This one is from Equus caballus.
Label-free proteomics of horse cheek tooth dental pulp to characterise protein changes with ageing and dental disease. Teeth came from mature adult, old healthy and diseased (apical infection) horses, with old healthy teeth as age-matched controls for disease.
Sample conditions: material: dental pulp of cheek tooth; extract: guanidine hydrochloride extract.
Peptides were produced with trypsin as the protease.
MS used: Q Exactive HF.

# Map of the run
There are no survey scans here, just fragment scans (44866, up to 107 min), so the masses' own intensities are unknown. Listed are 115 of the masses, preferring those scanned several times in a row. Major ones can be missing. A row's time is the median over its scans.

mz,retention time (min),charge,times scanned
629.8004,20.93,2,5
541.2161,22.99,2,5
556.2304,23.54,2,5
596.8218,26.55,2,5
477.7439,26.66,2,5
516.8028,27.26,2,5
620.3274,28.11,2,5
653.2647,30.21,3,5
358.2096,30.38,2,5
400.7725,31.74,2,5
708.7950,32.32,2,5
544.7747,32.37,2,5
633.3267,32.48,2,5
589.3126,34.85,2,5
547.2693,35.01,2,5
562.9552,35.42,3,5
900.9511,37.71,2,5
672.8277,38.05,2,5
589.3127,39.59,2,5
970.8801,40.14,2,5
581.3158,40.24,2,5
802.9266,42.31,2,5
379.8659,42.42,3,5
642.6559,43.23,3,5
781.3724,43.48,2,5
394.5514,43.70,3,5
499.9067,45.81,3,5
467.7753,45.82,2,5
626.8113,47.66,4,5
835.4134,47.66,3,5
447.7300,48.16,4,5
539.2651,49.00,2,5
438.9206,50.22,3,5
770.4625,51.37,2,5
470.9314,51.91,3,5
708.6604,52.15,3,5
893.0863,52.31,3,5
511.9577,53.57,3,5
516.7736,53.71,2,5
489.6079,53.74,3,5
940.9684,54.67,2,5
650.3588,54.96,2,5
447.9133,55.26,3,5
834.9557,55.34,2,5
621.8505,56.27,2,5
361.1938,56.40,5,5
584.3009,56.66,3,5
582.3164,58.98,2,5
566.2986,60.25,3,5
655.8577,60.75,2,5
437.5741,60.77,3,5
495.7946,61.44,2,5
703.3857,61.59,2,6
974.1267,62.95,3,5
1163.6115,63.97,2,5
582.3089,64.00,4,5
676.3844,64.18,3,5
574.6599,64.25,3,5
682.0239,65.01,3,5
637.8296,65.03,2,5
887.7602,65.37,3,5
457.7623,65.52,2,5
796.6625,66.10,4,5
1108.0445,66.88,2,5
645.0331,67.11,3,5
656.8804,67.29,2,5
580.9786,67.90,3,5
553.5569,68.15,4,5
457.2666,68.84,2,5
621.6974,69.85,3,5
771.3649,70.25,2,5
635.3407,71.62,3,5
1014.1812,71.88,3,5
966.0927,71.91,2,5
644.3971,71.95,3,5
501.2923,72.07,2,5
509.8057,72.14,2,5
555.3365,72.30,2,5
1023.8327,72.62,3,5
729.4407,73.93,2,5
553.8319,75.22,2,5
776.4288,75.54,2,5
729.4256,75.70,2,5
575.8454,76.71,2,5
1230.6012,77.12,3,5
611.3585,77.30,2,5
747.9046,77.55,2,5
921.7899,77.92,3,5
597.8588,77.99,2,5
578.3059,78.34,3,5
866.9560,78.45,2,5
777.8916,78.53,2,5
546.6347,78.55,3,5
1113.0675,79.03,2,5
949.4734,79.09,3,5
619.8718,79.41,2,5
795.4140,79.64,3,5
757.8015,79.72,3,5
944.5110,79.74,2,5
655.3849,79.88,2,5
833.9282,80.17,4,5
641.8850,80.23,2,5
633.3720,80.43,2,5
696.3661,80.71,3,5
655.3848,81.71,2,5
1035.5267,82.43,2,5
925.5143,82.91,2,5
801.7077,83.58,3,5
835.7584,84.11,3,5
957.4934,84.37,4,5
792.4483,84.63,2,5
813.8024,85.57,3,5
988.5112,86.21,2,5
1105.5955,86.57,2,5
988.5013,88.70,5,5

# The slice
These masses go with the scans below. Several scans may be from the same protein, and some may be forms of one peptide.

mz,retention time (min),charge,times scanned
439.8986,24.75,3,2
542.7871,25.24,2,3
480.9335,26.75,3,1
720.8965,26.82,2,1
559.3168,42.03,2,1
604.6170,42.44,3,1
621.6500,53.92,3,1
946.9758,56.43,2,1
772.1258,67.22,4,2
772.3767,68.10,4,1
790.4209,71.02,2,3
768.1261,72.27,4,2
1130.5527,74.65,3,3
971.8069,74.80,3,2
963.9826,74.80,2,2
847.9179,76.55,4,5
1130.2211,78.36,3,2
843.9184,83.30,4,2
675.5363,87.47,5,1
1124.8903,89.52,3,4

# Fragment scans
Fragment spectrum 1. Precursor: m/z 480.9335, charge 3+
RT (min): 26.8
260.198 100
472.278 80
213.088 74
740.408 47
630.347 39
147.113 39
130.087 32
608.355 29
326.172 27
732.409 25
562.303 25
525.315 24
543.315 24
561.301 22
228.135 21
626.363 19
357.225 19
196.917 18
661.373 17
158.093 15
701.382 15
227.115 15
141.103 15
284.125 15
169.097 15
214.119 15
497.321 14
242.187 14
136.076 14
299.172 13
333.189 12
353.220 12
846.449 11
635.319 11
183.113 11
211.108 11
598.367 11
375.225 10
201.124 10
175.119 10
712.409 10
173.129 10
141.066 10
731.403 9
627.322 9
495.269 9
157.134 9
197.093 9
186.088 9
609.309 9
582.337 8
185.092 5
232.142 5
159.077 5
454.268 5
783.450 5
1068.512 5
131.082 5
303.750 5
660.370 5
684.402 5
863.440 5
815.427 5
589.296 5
What it could be: {"LSRPATNASAPDLK": "99%"}
Peak assignments: 130.087 [y1-NH3] | 131.082 [internal-AS-CO] | 141.066 [internal-AS-H2O] | 141.103 [internal-PA-CO] | 147.113 [y1] | 158.093 [internal-NA-CO] | 159.077 [internal-AS] | 169.097 [internal-PA] | 173.129 [a2] | 183.113 [b2-H2O] | 185.092 [internal-PD-CO] | 186.088 [internal-NA] | 201.124 [b2] | 213.088 [internal-PD] | 242.187 [y2-H2O] | 260.198 [y2] | 284.125 [internal-APD] | 326.172 [internal-PDL] | 357.225 [b3] | 375.225 [y3] | 454.268 [y4-H2O] | 472.278 [y4] | 497.321 [a5] | 525.315 [b5] | 543.315 [y5] | 598.367 [a6] | 608.355 [b6-H2O] | 626.363 [b6] | 630.347 [y6] | 701.382 [y7] | 712.409 [a7] | 740.408 [b7] | 815.427 [y8]

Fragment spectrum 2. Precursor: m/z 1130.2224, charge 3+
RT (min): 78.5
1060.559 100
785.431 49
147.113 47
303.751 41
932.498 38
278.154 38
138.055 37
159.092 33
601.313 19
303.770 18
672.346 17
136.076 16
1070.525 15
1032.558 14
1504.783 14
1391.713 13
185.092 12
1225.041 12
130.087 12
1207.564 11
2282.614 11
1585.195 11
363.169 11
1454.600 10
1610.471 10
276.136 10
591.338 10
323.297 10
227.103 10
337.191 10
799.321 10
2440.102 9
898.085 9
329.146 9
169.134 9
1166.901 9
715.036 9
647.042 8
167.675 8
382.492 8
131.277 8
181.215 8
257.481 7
What it could be: {"FRAPEALFQPSFLGM(ox)ESSGIHETTFNSIMK": "90%"}
Peak assignments: 130.087 [y1-NH3] | 147.113 [y1] | 185.092 [internal-PS] | 227.103 [internal-PE] | 276.136 [internal-FQ] | 278.154 [y2] | 363.169 [internal-TFN] | 601.313 [b5] | 672.346 [b6] | 785.431 [b7] | 932.498 [b8] | 1032.558 [a9] | 1060.559 [b9] | 1070.525 [y9] | 1207.564 [y10] | 1391.713 [b12] | 1504.783 [b13] | 2440.102 [y22-NH3]

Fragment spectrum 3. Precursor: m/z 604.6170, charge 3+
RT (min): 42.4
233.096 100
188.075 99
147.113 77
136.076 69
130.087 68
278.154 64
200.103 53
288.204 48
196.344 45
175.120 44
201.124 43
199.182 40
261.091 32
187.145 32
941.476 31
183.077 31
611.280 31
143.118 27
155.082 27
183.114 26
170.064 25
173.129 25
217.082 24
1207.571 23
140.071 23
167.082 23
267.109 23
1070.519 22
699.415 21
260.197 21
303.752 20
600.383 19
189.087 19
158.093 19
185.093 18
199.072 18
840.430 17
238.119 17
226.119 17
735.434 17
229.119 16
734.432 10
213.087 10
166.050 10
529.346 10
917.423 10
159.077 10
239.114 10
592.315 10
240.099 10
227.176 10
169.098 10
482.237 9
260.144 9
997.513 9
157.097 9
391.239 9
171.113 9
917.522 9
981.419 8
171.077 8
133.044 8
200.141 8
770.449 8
Against scan 2, the neutral mass is about 1576.82 Da lighter. The peaks in common include that scan's y1, y2, y9 and y10.
What it could be: {"MESSGIHETTFNSIMK": "99%"}
Peak assignments: 130.087 [y1-NH3] | 147.113 [y1] | 233.096 [a2] | 260.144 [y2-H2O] | 261.091 [b2] | 278.154 [y2] | 391.239 [y3] | 592.315 [y5] | 840.430 [y7] | 941.476 [y8] | 1070.519 [y9] | 1207.571 [y10]

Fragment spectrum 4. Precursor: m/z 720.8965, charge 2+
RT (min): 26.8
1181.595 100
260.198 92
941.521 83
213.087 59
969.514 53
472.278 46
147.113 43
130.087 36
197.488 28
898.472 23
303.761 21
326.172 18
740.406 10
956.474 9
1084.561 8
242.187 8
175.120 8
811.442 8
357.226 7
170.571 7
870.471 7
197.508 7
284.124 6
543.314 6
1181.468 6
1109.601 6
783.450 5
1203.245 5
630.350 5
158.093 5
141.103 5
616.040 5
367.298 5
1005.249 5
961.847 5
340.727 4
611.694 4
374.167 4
The same neutral mass as scan 1, at another charge and at about the same time. The peaks in common include scan 1's b3, b7, y1, y2, y4, y5 and y6.
What it could be: {"LSRPATNASAPDLK": "99%"}
Peak assignments: 130.087 [y1-NH3] | 147.113 [y1] | 213.087 [internal-PD] | 242.187 [y2-H2O] | 260.198 [y2] | 284.124 [internal-APD] | 326.172 [internal-PDL] | 357.226 [b3] | 374.167 [internal-TNAS] | 472.278 [y4] | 543.314 [y5] | 630.350 [y6] | 740.406 [b7] | 783.450 [a8] | 811.442 [b8] | 898.472 [b9] | 941.521 [a10] | 969.514 [b10] | 1084.561 [y11] | 1181.595 [b12]

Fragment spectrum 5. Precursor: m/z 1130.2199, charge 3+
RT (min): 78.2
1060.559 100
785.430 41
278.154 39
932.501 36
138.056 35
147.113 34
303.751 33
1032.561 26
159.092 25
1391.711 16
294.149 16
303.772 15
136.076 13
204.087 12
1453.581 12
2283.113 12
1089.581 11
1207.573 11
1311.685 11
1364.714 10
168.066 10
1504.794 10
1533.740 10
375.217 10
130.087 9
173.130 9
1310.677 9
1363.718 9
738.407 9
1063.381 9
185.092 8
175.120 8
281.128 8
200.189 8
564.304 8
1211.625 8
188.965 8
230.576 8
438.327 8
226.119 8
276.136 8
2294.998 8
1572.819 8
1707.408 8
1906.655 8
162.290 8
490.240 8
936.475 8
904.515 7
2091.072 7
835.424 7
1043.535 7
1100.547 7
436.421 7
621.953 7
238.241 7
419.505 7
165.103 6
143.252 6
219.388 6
Same precursor as scan 2 and at about the same time. Recurring here: that scan's b7, b8, b9, b12, b13, y1, y2 and y10.
What it could be: {"FRAPEALFQPSFLGM(ox)ESSGIHETTFNSIMK": "85%"}
Peak assignments: 130.087 [y1-NH3] | 147.113 [y1] | 278.154 [y2] | 375.217 [b3] | 785.430 [b7] | 932.501 [b8] | 1032.561 [a9] | 1043.535 [b9-NH3] | 1060.559 [b9] | 1207.573 [y10] | 1363.718 [a12] | 1364.714 [a12 iso1] | 1391.711 [b12] | 1504.794 [b13] | 1533.740 [y14-H2O]

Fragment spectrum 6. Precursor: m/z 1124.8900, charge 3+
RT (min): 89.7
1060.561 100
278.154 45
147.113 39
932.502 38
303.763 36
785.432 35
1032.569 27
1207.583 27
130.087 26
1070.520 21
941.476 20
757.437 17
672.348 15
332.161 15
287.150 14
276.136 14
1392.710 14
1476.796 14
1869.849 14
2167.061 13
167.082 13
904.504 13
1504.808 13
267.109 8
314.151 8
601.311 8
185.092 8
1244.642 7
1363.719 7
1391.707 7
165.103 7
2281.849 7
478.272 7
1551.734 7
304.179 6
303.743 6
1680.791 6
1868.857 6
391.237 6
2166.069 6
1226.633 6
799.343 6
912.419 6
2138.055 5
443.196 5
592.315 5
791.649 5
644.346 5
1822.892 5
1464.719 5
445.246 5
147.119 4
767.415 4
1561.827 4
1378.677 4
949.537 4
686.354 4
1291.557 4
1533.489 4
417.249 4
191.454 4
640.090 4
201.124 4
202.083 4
Compared with scan 5, this peptide measures about 15.99 Da lighter. Shared peaks include scan 5's b7, b8, b9, b12, b13, y1, y2 and y10.
What it could be: {"FRAPEALFQPSFLGMESSGIHETTFNSIMK": "99%"}
Peak assignments: 130.087 [y1-NH3] | 147.113 [y1] | 167.082 [internal-PS-H2O] | 185.092 [internal-PS] | 201.124 [internal-SI] | 202.083 [internal-NS] | 267.109 [internal-HE] | 276.136 [internal-FQ] | 278.154 [y2] | 287.150 [b2-NH3] | 304.179 [b2] | 314.151 [internal-PSF-H2O] | 332.161 [internal-PSF] | 391.237 [y3] | 445.246 [internal-PSFL] | 478.272 [y4] | 592.315 [y5] | 601.311 [b5] | 672.348 [b6] | 686.354 [internal-PEALFQ] | 757.437 [a7] | 767.415 [b7-H2O] | 785.432 [b7] | 904.504 [a8] | 932.502 [b8] | 941.476 [y8] | 1032.569 [a9] | 1060.561 [b9] | 1070.520 [y9] | 1207.583 [y10] | 1226.633 [b11-H2O] | 1244.642 [b11] | 1363.719 [a12] | 1391.707 [b12] | 1464.719 [y13] | 1476.796 [a13] | 1504.808 [b13] | 1551.734 [y14] | 1561.827 [b14] | 1680.791 [y15] | 1868.857 [y17] | 2166.069 [b20] | 2167.061 [b20 iso1]

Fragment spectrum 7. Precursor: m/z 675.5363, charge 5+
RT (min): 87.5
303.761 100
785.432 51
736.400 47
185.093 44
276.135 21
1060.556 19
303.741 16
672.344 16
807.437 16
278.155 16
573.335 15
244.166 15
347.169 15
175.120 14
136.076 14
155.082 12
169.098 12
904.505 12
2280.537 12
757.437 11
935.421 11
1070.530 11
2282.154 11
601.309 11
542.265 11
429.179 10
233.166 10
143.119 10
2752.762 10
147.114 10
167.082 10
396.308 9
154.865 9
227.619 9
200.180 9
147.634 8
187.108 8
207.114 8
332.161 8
What it could be: {"FRAPEALFQPSFLGMESSGIHETTFNSIMK via the M+1 peak": "55%"}
Peak assignments: 147.114 [y1] | 278.155 [y2] | 332.161 [internal-PSF] | 601.309 [b5] | 672.344 [b6] | 757.437 [a7] | 785.432 [b7] | 1060.556 [b9] | 1070.530 [y9]

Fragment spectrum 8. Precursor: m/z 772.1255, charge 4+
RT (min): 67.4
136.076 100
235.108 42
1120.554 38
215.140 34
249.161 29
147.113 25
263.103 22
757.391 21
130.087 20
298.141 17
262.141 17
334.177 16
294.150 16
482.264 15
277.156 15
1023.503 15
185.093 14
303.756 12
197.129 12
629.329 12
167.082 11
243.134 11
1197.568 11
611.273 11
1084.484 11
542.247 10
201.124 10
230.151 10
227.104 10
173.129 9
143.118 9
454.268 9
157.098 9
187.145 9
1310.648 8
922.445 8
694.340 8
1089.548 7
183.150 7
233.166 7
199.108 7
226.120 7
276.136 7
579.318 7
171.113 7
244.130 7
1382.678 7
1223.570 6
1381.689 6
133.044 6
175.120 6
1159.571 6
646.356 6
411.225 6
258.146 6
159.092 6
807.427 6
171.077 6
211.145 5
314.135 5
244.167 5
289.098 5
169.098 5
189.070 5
Relative to scan 5, the neutral mass is about 303.16 Da lighter. Shared peaks include that scan's y1. Shifted by that mass: scan 5's b7 to 482.264 (b5 here), b8 to 629.329 (b6 here), b9 to 757.391 (b7 here).
What it could be: {"APEALFQPSFLGMESSGIHETTFNSIM(ox)K": "90%"}
Peak assignments: 130.087 [y1-NH3] | 147.113 [y1] | 169.098 [b2] | 230.151 [y2-CH4SO] | 276.136 [y2-H2O] | 294.150 [y2] | 298.141 [b3] | 454.268 [a5] | 482.264 [b5] | 629.329 [b6] | 757.391 [b7] | 1159.571 [y10-CH4SO] | 1223.570 [y10]

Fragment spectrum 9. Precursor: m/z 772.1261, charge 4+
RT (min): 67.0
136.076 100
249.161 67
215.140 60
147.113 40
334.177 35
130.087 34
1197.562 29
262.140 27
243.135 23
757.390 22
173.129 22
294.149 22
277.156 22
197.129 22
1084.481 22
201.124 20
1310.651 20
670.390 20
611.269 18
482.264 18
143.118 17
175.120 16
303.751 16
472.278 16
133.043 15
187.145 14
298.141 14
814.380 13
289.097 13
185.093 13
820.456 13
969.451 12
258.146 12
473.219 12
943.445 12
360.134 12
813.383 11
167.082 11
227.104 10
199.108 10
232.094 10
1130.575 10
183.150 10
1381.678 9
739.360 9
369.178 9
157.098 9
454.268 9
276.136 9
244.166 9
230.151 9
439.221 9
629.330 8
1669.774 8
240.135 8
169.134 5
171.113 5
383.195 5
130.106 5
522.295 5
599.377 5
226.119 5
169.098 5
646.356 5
The same precursor as scan 8 and at about the same time. Shared peaks include that scan's b2, b3, b5, b6, b7, y1 and y2.
What it could be: {"APEALFQPSFLGMESSGIHETTFNSIM(ox)K": "85%", "APEALFQPSFLGM(ox)ESSGIHETTFNSIMK": "5%"}
Peak assignments for the leading candidate: 130.087 [y1-NH3] | 147.113 [y1] | 169.098 [b2] | 230.151 [y2-CH4SO] | 294.149 [y2] | 298.141 [b3] | 369.178 [b4] | 454.268 [a5] | 482.264 [b5] | 629.330 [b6] | 757.390 [b7]
Another precursor seems to contribute: LYGISLC(cam)QAILDETKGDYEK [z=3] - 277.156 [b2] | 334.177 [b3] | 439.221 [y3] | 611.269 [y5] | 739.360 [y6] | 969.451 [y8] | 1084.481 [y9] | 1197.562 [y10] | 1310.651 [y11] | 1669.774 [y14]

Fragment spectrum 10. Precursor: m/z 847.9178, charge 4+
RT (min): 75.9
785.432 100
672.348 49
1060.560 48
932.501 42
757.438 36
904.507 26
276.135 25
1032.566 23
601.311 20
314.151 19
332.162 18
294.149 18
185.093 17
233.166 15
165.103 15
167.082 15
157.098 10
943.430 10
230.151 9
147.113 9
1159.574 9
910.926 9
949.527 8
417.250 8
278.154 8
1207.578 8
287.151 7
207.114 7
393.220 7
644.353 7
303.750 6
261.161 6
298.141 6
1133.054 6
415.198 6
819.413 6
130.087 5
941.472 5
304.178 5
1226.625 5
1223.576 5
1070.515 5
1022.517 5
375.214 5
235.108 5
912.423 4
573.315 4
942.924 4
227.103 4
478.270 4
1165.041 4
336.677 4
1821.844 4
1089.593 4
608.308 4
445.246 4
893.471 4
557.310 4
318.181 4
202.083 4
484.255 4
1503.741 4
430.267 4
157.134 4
The same neutral mass as scan 2, in a different charge state, but 3 min earlier. Recurring here: that scan's b6, b7, b8, b9, y1, y2, y9 and y10.
What it could be: {"FRAPEALFQPSFLGM(ox)ESSGIHETTFNSIMK": "90%"}
Peak assignments: 130.087 [y1-NH3] | 147.113 [y1] | 157.098 [internal-PS-CO] | 167.082 [internal-PS-H2O] | 185.093 [internal-PS] | 202.083 [internal-NS] | 207.114 [internal-SF-CO] | 227.103 [internal-PE] | 233.166 [internal-LF-CO] | 235.108 [internal-SF] | 261.161 [internal-LF] | 276.135 [internal-FQ] | 278.154 [y2] | 287.151 [b2-NH3] | 298.141 [internal-APE] | 304.178 [b2] | 314.151 [internal-PSF-H2O] | 318.181 [internal-FLG] | 332.162 [internal-PSF] | 336.677 [b6++] | 375.214 [b3] | 393.220 [b7++] | 445.246 [internal-PSFL] | 478.270 [y4] | 573.315 [a5] | 601.311 [b5] | 644.353 [a6] | 672.348 [b6] | 757.438 [a7] | 785.432 [b7] | 904.507 [a8] | 910.926 [y17-CH4SO++] | 932.501 [b8] | 941.472 [y8] | 942.924 [y17++] | 943.430 [y17++ iso1] | 1032.566 [a9] | 1060.560 [b9] | 1070.515 [y9] | 1133.054 [y21-CH4SO++] | 1165.041 [y21++] | 1207.578 [y10] | 1226.625 [b11-H2O]

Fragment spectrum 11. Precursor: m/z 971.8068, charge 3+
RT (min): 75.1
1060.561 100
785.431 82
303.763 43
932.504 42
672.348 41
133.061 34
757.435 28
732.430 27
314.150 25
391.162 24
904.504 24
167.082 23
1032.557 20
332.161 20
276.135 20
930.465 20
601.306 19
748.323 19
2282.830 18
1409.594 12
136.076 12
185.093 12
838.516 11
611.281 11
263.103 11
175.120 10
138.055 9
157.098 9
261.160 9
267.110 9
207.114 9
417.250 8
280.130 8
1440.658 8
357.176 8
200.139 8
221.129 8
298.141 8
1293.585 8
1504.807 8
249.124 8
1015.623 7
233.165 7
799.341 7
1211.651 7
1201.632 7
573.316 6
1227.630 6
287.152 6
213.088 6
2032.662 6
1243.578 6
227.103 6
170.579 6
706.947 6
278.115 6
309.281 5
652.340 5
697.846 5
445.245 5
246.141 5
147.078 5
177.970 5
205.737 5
Against scan 6, the neutral mass is about 459.25 Da lighter. Recurring here: that scan's b5, b6, b7, b8, b9 and b13. Shifted by that mass: scan 6's y5 to 133.061 (y1 here), y10 to 748.323 (y6 here), y17 to 1409.594 (y13 here).
What it could be: {"FRAPEALFQPSFLGMESSGIHETTFN": "90%"}
Peak assignments: 133.061 [y1] | 157.098 [internal-PS-CO] | 167.082 [internal-PS-H2O] | 185.093 [internal-PS] | 221.129 [internal-TF-CO] | 227.103 [internal-PE] | 233.165 [internal-LF-CO] | 249.124 [internal-TF] | 261.160 [internal-LF] | 263.103 [y2-NH3] | 267.110 [internal-HE] | 276.135 [internal-FQ] | 280.130 [y2] | 287.152 [b2-NH3] | 298.141 [internal-APE] | 314.150 [internal-PSF-H2O] | 332.161 [internal-PSF] | 445.245 [internal-PSFL] | 573.316 [a5] | 601.306 [b5] | 611.281 [y11++] | 672.348 [b6] | 748.323 [y6] | 757.435 [a7] | 785.431 [b7] | 904.504 [a8] | 932.504 [b8] | 1060.561 [b9] | 1227.630 [b11-NH3] | 1409.594 [y13] | 1504.807 [b13]

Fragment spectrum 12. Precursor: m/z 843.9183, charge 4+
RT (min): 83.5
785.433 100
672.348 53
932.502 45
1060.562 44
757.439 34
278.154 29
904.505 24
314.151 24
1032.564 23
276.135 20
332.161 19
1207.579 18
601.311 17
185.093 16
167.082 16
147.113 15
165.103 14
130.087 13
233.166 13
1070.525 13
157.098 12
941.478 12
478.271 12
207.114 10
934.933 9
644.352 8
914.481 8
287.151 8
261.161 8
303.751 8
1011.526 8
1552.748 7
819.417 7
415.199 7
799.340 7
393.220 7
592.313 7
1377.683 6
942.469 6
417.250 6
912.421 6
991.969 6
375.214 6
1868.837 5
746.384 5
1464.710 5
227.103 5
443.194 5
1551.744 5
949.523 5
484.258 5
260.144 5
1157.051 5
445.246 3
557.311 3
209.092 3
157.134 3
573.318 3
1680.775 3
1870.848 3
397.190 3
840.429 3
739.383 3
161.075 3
Same neutral mass as scan 6, in a different charge state, but 6 min earlier. Recurring here: scan 6's y2, y4, y5, y8, y9, y10, y13 and y14.
What it could be: {"FRAPEALFQPSFLGMESSGIHETTFNSIMK": "99%"}
Peak assignments: 130.087 [y1-NH3] | 147.113 [y1] | 157.098 [internal-PS-CO] | 167.082 [internal-PS-H2O] | 185.093 [internal-PS] | 209.092 [internal-PE-H2O] | 227.103 [internal-PE] | 233.166 [internal-LF-CO] | 260.144 [y2-H2O] | 261.161 [internal-LF] | 276.135 [internal-FQ] | 278.154 [y2] | 287.151 [b2-NH3] | 314.151 [internal-PSF-H2O] | 332.161 [internal-PSF] | 375.214 [b3] | 393.220 [b7++] | 445.246 [internal-PSFL] | 478.271 [y4] | 573.318 [a5] | 592.313 [y5] | 601.311 [b5] | 644.352 [a6] | 672.348 [b6] | 739.383 [y6] | 757.439 [a7] | 785.433 [b7] | 840.429 [y7] | 904.505 [a8] | 932.502 [b8] | 934.933 [y17++] | 941.478 [y8] | 1032.564 [a9] | 1060.562 [b9] | 1070.525 [y9] | 1157.051 [y21++] | 1207.579 [y10] | 1377.683 [y12] | 1464.710 [y13] | 1551.744 [y14] | 1552.748 [y14 iso1]

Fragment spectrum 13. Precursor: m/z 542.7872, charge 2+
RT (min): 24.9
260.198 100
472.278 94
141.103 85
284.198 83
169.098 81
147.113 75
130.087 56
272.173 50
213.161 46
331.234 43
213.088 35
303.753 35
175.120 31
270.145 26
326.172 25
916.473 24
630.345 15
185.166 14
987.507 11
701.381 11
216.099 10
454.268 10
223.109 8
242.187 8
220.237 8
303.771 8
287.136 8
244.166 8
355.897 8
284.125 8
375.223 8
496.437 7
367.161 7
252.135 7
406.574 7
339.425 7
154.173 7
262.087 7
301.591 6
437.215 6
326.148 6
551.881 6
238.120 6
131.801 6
Relative to scan 4, the neutral mass is about 356.22 Da lighter. Recurring here: that scan's y1, y2, y4 and y6.
What it could be: {"PATNASAPDLK": "99%"}
Peak assignments: 130.087 [y1-NH3] | 141.103 [a2] | 147.113 [y1] | 169.098 [b2] | 213.088 [internal-PD] | 216.099 [internal-TN] | 242.187 [y2-H2O] | 252.135 [b3-H2O] | 260.198 [y2] | 270.145 [b3] | 284.125 [internal-APD] | 287.136 [internal-ATN] | 326.172 [internal-PDL] | 367.161 [b4-NH3] | 375.223 [y3] | 437.215 [b5-H2O] | 454.268 [y4-H2O] | 472.278 [y4] | 630.345 [y6] | 701.381 [y7] | 916.473 [y9] | 987.507 [y10]

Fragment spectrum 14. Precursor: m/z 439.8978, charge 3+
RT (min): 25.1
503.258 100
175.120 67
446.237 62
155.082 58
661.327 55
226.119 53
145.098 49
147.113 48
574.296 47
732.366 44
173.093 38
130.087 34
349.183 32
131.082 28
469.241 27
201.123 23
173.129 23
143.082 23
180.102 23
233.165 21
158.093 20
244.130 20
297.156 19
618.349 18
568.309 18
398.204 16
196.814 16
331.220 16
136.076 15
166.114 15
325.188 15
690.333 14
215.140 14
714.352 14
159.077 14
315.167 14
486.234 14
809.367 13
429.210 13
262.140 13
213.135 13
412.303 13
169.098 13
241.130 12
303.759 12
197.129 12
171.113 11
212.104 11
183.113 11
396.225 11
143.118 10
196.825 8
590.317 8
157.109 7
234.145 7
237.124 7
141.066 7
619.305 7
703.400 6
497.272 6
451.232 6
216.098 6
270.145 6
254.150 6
What it could be: {"ATAAATVASAGPSSR": "99%"}
Peak assignments: 131.082 [internal-AS-CO] | 141.066 [internal-AS-H2O] | 143.082 [internal-AA] | 143.118 [internal-VA-CO] | 145.098 [a2] | 155.082 [b2-H2O] | 157.109 [y1-H2O] | 158.093 [y1-NH3] | 159.077 [internal-AS] | 171.113 [internal-VA] | 173.093 [b2] | 173.129 [internal-TV-CO] | 175.120 [y1] | 183.113 [internal-TV-H2O] | 201.123 [internal-TV] | 216.098 [internal-SAG] | 226.119 [b3-H2O] | 244.130 [b3] | 297.156 [b4-H2O] | 315.167 [b4] | 349.183 [y3] | 429.210 [y4-NH3] | 446.237 [y4] | 469.241 [b6-H2O] | 486.234 [y5-NH3] | 503.258 [y5] | 568.309 [b7-H2O] | 574.296 [y6] | 661.327 [y7] | 714.352 [y8-H2O] | 732.366 [y8]

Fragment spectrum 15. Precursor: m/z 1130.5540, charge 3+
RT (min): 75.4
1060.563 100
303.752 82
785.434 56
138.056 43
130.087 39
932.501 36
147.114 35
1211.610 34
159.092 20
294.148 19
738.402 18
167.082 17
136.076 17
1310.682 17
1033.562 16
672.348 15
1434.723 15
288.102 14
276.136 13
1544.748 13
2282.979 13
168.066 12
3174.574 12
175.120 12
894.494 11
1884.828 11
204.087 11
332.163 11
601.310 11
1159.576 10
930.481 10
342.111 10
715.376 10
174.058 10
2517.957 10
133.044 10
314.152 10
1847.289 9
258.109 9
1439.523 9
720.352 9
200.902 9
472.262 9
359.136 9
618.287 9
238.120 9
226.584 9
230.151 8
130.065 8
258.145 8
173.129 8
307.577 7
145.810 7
What it could be: {"FRAPEALFQPSFLGMESSGIHETTFNSIM(ox)K via the M+1 peak": "85%"}
Peak assignments: 130.087 [y1-NH3] | 147.114 [y1] | 230.151 [y2-CH4SO] | 258.145 [internal-SGI] | 276.136 [y2-H2O] | 294.148 [y2] | 314.152 [internal-PSF-H2O] | 332.163 [internal-PSF] | 472.262 [b4] | 601.310 [b5] | 672.348 [b6] | 785.434 [b7] | 932.501 [b8] | 1060.563 [b9] | 1159.576 [y10-CH4SO] | 1884.828 [y17]

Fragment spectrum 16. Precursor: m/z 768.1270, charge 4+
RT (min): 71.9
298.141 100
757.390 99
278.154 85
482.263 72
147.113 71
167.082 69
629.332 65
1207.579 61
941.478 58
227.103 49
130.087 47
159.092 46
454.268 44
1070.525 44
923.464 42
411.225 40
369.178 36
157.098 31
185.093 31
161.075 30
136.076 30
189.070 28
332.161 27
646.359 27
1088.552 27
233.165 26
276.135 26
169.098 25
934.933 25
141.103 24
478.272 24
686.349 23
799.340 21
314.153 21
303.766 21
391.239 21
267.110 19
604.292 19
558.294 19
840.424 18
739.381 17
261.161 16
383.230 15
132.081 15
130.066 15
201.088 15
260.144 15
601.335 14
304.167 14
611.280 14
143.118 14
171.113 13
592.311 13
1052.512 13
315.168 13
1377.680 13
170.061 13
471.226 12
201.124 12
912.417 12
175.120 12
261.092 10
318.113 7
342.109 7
Compared with scan 8, this peptide measures about 15.99 Da lighter. The peaks in common include that scan's b2, b3, b5, b6, b7 and y1. Shifted by that mass: that scan's y2 to 278.154, y10 to 1207.579.
What it could be: {"APEALFQPSFLGMESSGIHETTFNSIMK": "99%"}
Peak assignments: 130.087 [y1-NH3] | 141.103 [a2] | 143.118 [internal-LG-CO] | 147.113 [y1] | 157.098 [internal-PS-CO] | 161.075 [internal-GM-CO] | 167.082 [internal-PS-H2O] | 169.098 [b2] | 171.113 [internal-LG] | 185.093 [internal-PS] | 189.070 [internal-GM] | 201.088 [internal-EA] | 201.124 [internal-SI] | 227.103 [internal-PE] | 233.165 [internal-LF-CO] | 260.144 [y2-H2O] | 261.092 [internal-ME] | 261.161 [internal-LF] | 267.110 [internal-HE] | 276.135 [internal-FQ] | 278.154 [y2] | 298.141 [b3] | 314.153 [internal-PSF-H2O] | 315.168 [internal-NSI] | 318.113 [internal-GME] | 332.161 [internal-PSF] | 369.178 [b4] | 391.239 [y3] | 411.225 [internal-PEAL] | 454.268 [a5] | 478.272 [y4] | 482.263 [b5] | 558.294 [internal-PEALF] | 592.311 [y5] | 601.335 [a6] | 604.292 [y10++] | 629.332 [b6] | 686.349 [internal-PEALFQ] | 739.381 [y6] | 757.390 [b7] | 840.424 [y7] | 923.464 [b9-H2O] | 934.933 [y17++] | 941.478 [b9] | 1052.512 [y9-H2O] | 1070.525 [y9] | 1088.552 [b10] | 1207.579 [y10] | 1377.680 [y12]

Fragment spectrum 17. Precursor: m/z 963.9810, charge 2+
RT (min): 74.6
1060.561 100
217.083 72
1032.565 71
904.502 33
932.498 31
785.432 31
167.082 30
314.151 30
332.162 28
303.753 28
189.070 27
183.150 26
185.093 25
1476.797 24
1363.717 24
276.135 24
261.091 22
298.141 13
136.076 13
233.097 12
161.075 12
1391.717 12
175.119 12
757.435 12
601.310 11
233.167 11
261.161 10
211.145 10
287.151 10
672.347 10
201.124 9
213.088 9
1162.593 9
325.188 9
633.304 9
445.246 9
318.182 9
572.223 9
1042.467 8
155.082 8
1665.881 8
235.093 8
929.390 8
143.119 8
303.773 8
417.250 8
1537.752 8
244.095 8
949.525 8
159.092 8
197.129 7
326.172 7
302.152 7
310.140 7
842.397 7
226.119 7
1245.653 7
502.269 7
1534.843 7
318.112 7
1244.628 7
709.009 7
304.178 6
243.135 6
Compared with scan 11, this peptide measures about 986.45 Da lighter. Shared peaks include scan 11's b5, b6, b7, b8 and b9.
What it could be: {"FRAPEALFQPSFLGMES": "99%"}
Peak assignments: 217.083 [y2-H2O] | 235.093 [y2] | 287.151 [b2-NH3] | 298.141 [internal-APE] | 302.152 [internal-LGM] | 304.178 [b2] | 314.151 [internal-PSF-H2O] | 318.112 [internal-GME] | 318.182 [internal-FLG] | 332.162 [internal-PSF] | 445.246 [internal-PSFL] | 502.269 [internal-PSFLG] | 601.310 [b5] | 633.304 [internal-PSFLGM] | 672.347 [b6] | 757.435 [a7] | 785.432 [b7] | 904.502 [a8] | 932.498 [b8] | 1032.565 [a9] | 1060.561 [b9] | 1363.717 [a12] | 1391.717 [b12]

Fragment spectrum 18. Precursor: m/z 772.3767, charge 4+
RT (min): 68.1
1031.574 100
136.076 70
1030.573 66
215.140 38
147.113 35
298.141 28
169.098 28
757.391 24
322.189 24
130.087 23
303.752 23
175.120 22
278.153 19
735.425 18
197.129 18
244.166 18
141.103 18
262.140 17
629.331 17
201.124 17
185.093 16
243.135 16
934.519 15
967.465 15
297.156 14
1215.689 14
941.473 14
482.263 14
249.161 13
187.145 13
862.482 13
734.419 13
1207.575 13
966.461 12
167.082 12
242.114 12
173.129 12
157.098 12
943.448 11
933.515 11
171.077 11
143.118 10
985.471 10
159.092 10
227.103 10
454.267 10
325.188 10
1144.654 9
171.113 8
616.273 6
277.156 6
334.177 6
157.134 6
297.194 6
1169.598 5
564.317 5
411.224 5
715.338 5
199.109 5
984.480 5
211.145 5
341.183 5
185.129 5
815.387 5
What it could be: {"APEALFQPSFLGM(ox)ESSGIHETTFNSIMK via the M+1 peak": "60%", "APEALFQP(ox)SFLGMESSGIHETTFNSIMK via the M+1 peak": "30%"}
Peak assignments for the leading candidate: 130.087 [y1-NH3] | 141.103 [a2] | 147.113 [y1] | 169.098 [b2] | 278.153 [y2] | 298.141 [b3] | 411.224 [internal-PEAL] | 454.267 [a5] | 482.263 [b5] | 629.331 [b6] | 757.391 [b7] | 941.473 [b9] | 1207.575 [y10]

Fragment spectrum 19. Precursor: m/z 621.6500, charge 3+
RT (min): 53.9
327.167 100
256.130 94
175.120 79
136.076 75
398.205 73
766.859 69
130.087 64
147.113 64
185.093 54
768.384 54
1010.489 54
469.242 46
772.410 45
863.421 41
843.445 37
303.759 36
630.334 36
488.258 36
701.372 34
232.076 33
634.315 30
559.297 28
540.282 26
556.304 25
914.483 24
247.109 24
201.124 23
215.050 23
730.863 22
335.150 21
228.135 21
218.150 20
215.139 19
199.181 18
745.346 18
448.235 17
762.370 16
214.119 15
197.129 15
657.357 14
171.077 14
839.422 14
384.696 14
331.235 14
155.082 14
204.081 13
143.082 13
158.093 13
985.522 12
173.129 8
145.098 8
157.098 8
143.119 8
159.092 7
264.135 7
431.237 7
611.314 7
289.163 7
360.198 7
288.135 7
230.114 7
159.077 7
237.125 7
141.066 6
What it could be: {"QYYTLLNQAPDMLHR": "55%"}
Peak assignments: 136.076 [imm. Y] | 158.093 [y1-NH3] | 175.120 [y1] | 264.135 [a2] | 327.167 [y5-H2O++] | 384.696 [y6++] | 556.304 [y4] | 768.384 [y6] | 839.422 [y7]

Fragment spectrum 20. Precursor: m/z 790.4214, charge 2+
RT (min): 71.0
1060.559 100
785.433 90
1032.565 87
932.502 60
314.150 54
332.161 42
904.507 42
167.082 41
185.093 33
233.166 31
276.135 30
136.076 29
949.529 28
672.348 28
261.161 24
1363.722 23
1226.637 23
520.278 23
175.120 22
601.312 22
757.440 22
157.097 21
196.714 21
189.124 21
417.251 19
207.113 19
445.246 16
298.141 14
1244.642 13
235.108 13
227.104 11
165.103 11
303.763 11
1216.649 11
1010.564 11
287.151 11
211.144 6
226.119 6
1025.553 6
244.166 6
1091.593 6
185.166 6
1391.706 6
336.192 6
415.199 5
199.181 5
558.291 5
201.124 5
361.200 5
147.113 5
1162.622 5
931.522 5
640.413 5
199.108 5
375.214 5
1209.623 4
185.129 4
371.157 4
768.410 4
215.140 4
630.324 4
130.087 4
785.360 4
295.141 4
Relative to scan 17, this peptide measures about 347.12 Da lighter. The peaks in common include scan 17's b5, b6, b7, b8, b9 and b12.
What it could be: {"FRAPEALFQPSFLG": "99%"}
Peak assignments: 189.124 [y2] | 287.151 [b2-NH3] | 298.141 [internal-APE] | 314.150 [internal-PSF-H2O] | 332.161 [internal-PSF] | 336.192 [y3] | 375.214 [b3] | 445.246 [internal-PSFL] | 520.278 [y5] | 558.291 [internal-PEALF] | 601.312 [b5] | 630.324 [y6-H2O] | 672.348 [b6] | 757.440 [a7] | 768.410 [b7-NH3] | 785.433 [b7] | 904.507 [a8] | 932.502 [b8] | 1032.565 [a9] | 1060.559 [b9] | 1216.649 [a11] | 1226.637 [b11-H2O] | 1244.642 [b11] | 1363.722 [a12] | 1391.706 [b12]

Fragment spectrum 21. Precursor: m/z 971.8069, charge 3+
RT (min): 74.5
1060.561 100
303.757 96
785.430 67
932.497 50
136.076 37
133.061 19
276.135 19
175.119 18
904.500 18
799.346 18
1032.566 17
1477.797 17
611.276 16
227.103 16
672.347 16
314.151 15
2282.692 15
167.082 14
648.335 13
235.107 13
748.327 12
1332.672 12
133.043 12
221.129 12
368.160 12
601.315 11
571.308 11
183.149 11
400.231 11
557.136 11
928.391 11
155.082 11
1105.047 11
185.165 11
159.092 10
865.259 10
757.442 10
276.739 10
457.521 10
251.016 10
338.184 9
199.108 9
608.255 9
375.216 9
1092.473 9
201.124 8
Same precursor as scan 11. Shared peaks include scan 11's b5, b6, b7, b8, b9, y1 and y6.
What it could be: {"FRAPEALFQPSFLGMESSGIHETTFN": "90%"}
Peak assignments: 133.061 [y1] | 368.160 [internal-HET] | 375.216 [b3] | 601.315 [b5] | 611.276 [y5] | 672.347 [b6] | 748.327 [y6] | 785.430 [b7] | 904.500 [a8] | 932.497 [b8] | 1032.566 [a9] | 1060.561 [b9]

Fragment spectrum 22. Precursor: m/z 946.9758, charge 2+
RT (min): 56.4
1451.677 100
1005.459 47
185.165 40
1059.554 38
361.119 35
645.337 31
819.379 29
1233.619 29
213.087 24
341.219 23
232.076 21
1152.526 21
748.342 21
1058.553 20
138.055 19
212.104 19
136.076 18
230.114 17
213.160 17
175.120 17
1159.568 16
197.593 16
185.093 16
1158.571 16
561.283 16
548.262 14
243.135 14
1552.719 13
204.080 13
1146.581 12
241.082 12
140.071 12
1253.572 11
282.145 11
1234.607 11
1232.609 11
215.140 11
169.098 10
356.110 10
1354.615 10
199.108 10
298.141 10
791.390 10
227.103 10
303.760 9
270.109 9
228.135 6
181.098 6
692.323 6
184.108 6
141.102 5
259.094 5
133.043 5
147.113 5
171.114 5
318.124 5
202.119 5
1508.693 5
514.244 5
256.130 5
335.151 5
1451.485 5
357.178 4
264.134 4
What it could be: {"LVQTPTTFWAAENVC(cam)R": "99%"}
Peak assignments: 133.043 [imm. C(cam)] | 175.120 [y1] | 185.165 [a2] | 213.160 [b2] | 318.124 [y2-NH3] | 335.151 [y2] | 341.219 [b3] | 548.262 [y4] | 748.342 [y6] | 819.379 [y7] | 1005.459 [y8] | 1152.526 [y9] | 1253.572 [y10] | 1354.615 [y11] | 1451.677 [y12] | 1552.719 [y13]

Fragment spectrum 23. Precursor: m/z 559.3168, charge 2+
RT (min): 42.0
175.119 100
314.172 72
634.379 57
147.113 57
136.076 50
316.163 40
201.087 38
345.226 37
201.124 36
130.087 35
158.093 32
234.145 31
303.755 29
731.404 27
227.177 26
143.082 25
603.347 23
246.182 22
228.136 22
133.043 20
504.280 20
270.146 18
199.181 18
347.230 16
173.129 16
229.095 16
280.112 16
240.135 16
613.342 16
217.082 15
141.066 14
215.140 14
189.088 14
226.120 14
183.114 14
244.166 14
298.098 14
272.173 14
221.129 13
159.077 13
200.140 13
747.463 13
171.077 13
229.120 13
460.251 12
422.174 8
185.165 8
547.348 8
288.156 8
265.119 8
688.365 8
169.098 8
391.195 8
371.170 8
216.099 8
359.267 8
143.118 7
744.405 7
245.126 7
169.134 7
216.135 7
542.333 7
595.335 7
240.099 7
What it could be: {"AANNISSLLSK": "99%"}
Peak assignments: 130.087 [y1-NH3] | 143.082 [b2] | 147.113 [y1] | 216.135 [y2-H2O] | 234.145 [y2] | 240.099 [b3-NH3] | 270.146 [internal-ISS-H2O] | 288.156 [internal-ISS] | 347.230 [y3] | 371.170 [b4] | 547.348 [y5] | 634.379 [y6] | 747.463 [y7]

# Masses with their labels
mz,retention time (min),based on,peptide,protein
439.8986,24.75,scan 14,ATAAATVASAGPSSR,MAP4
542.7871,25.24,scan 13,PATNASAPDLK,MAP4
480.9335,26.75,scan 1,LSRPATNASAPDLK,MAP4
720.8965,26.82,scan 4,LSRPATNASAPDLK,MAP4
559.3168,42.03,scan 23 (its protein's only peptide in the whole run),AANNISSLLSK,THUMPD3 (rests on one peptide)
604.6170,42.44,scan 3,MESSGIHETTFNSIMK,a variant or close relative of ACTB
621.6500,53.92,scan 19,QYYTLLNQAPDMLHR (uncertain),"G3BP1, if the peptide is right"
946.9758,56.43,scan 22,LVQTPTTFWAAENVC(cam)R,C-type lectin domain-containing protein (A0A3Q2I1Y5)
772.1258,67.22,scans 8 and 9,APEALFQPSFLGMESSGIHETTFNSIM(ox)K,a variant or close relative of ACTB
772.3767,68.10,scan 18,APEALFQPSFLGM(ox)ESSGIHETTFNSIMK via the M+1 peak (site uncertain),a variant or close relative of ACTB
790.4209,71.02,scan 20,FRAPEALFQPSFLG,a variant or close relative of ACTB
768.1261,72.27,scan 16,APEALFQPSFLGMESSGIHETTFNSIMK,a variant or close relative of ACTB
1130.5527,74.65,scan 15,FRAPEALFQPSFLGMESSGIHETTFNSIM(ox)K via the M+1 peak,a variant or close relative of ACTB
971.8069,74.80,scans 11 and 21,FRAPEALFQPSFLGMESSGIHETTFN,a variant or close relative of ACTB
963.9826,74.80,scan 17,FRAPEALFQPSFLGMES,a variant or close relative of ACTB
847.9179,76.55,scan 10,FRAPEALFQPSFLGM(ox)ESSGIHETTFNSIMK,a variant or close relative of ACTB
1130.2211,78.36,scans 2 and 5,FRAPEALFQPSFLGM(ox)ESSGIHETTFNSIMK,a variant or close relative of ACTB
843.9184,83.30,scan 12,FRAPEALFQPSFLGMESSGIHETTFNSIMK,a variant or close relative of ACTB
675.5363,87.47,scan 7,FRAPEALFQPSFLGMESSGIHETTFNSIMK via the M+1 peak (uncertain),"a variant or close relative of ACTB, if the peptide is right"
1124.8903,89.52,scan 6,FRAPEALFQPSFLGMESSGIHETTFNSIMK,a variant or close relative of ACTB

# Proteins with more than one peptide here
- Scans 1, 4, 13 and 14: 3 peptides of Microtubule-associated protein (MAP4, A0A3Q2LJQ0). These scans cover residues 1879-1893 and 1989-2002 of its 2221 residues.
- Scans 2, 3, 5, 6, 8, 9, 10, 11, 12, 15, 16, 17, 18, 20 and 21: 6 peptides of Actin, cytoplasmic 1 (ACTB, P60708) or of its close relatives. Scan 7 may belong here too.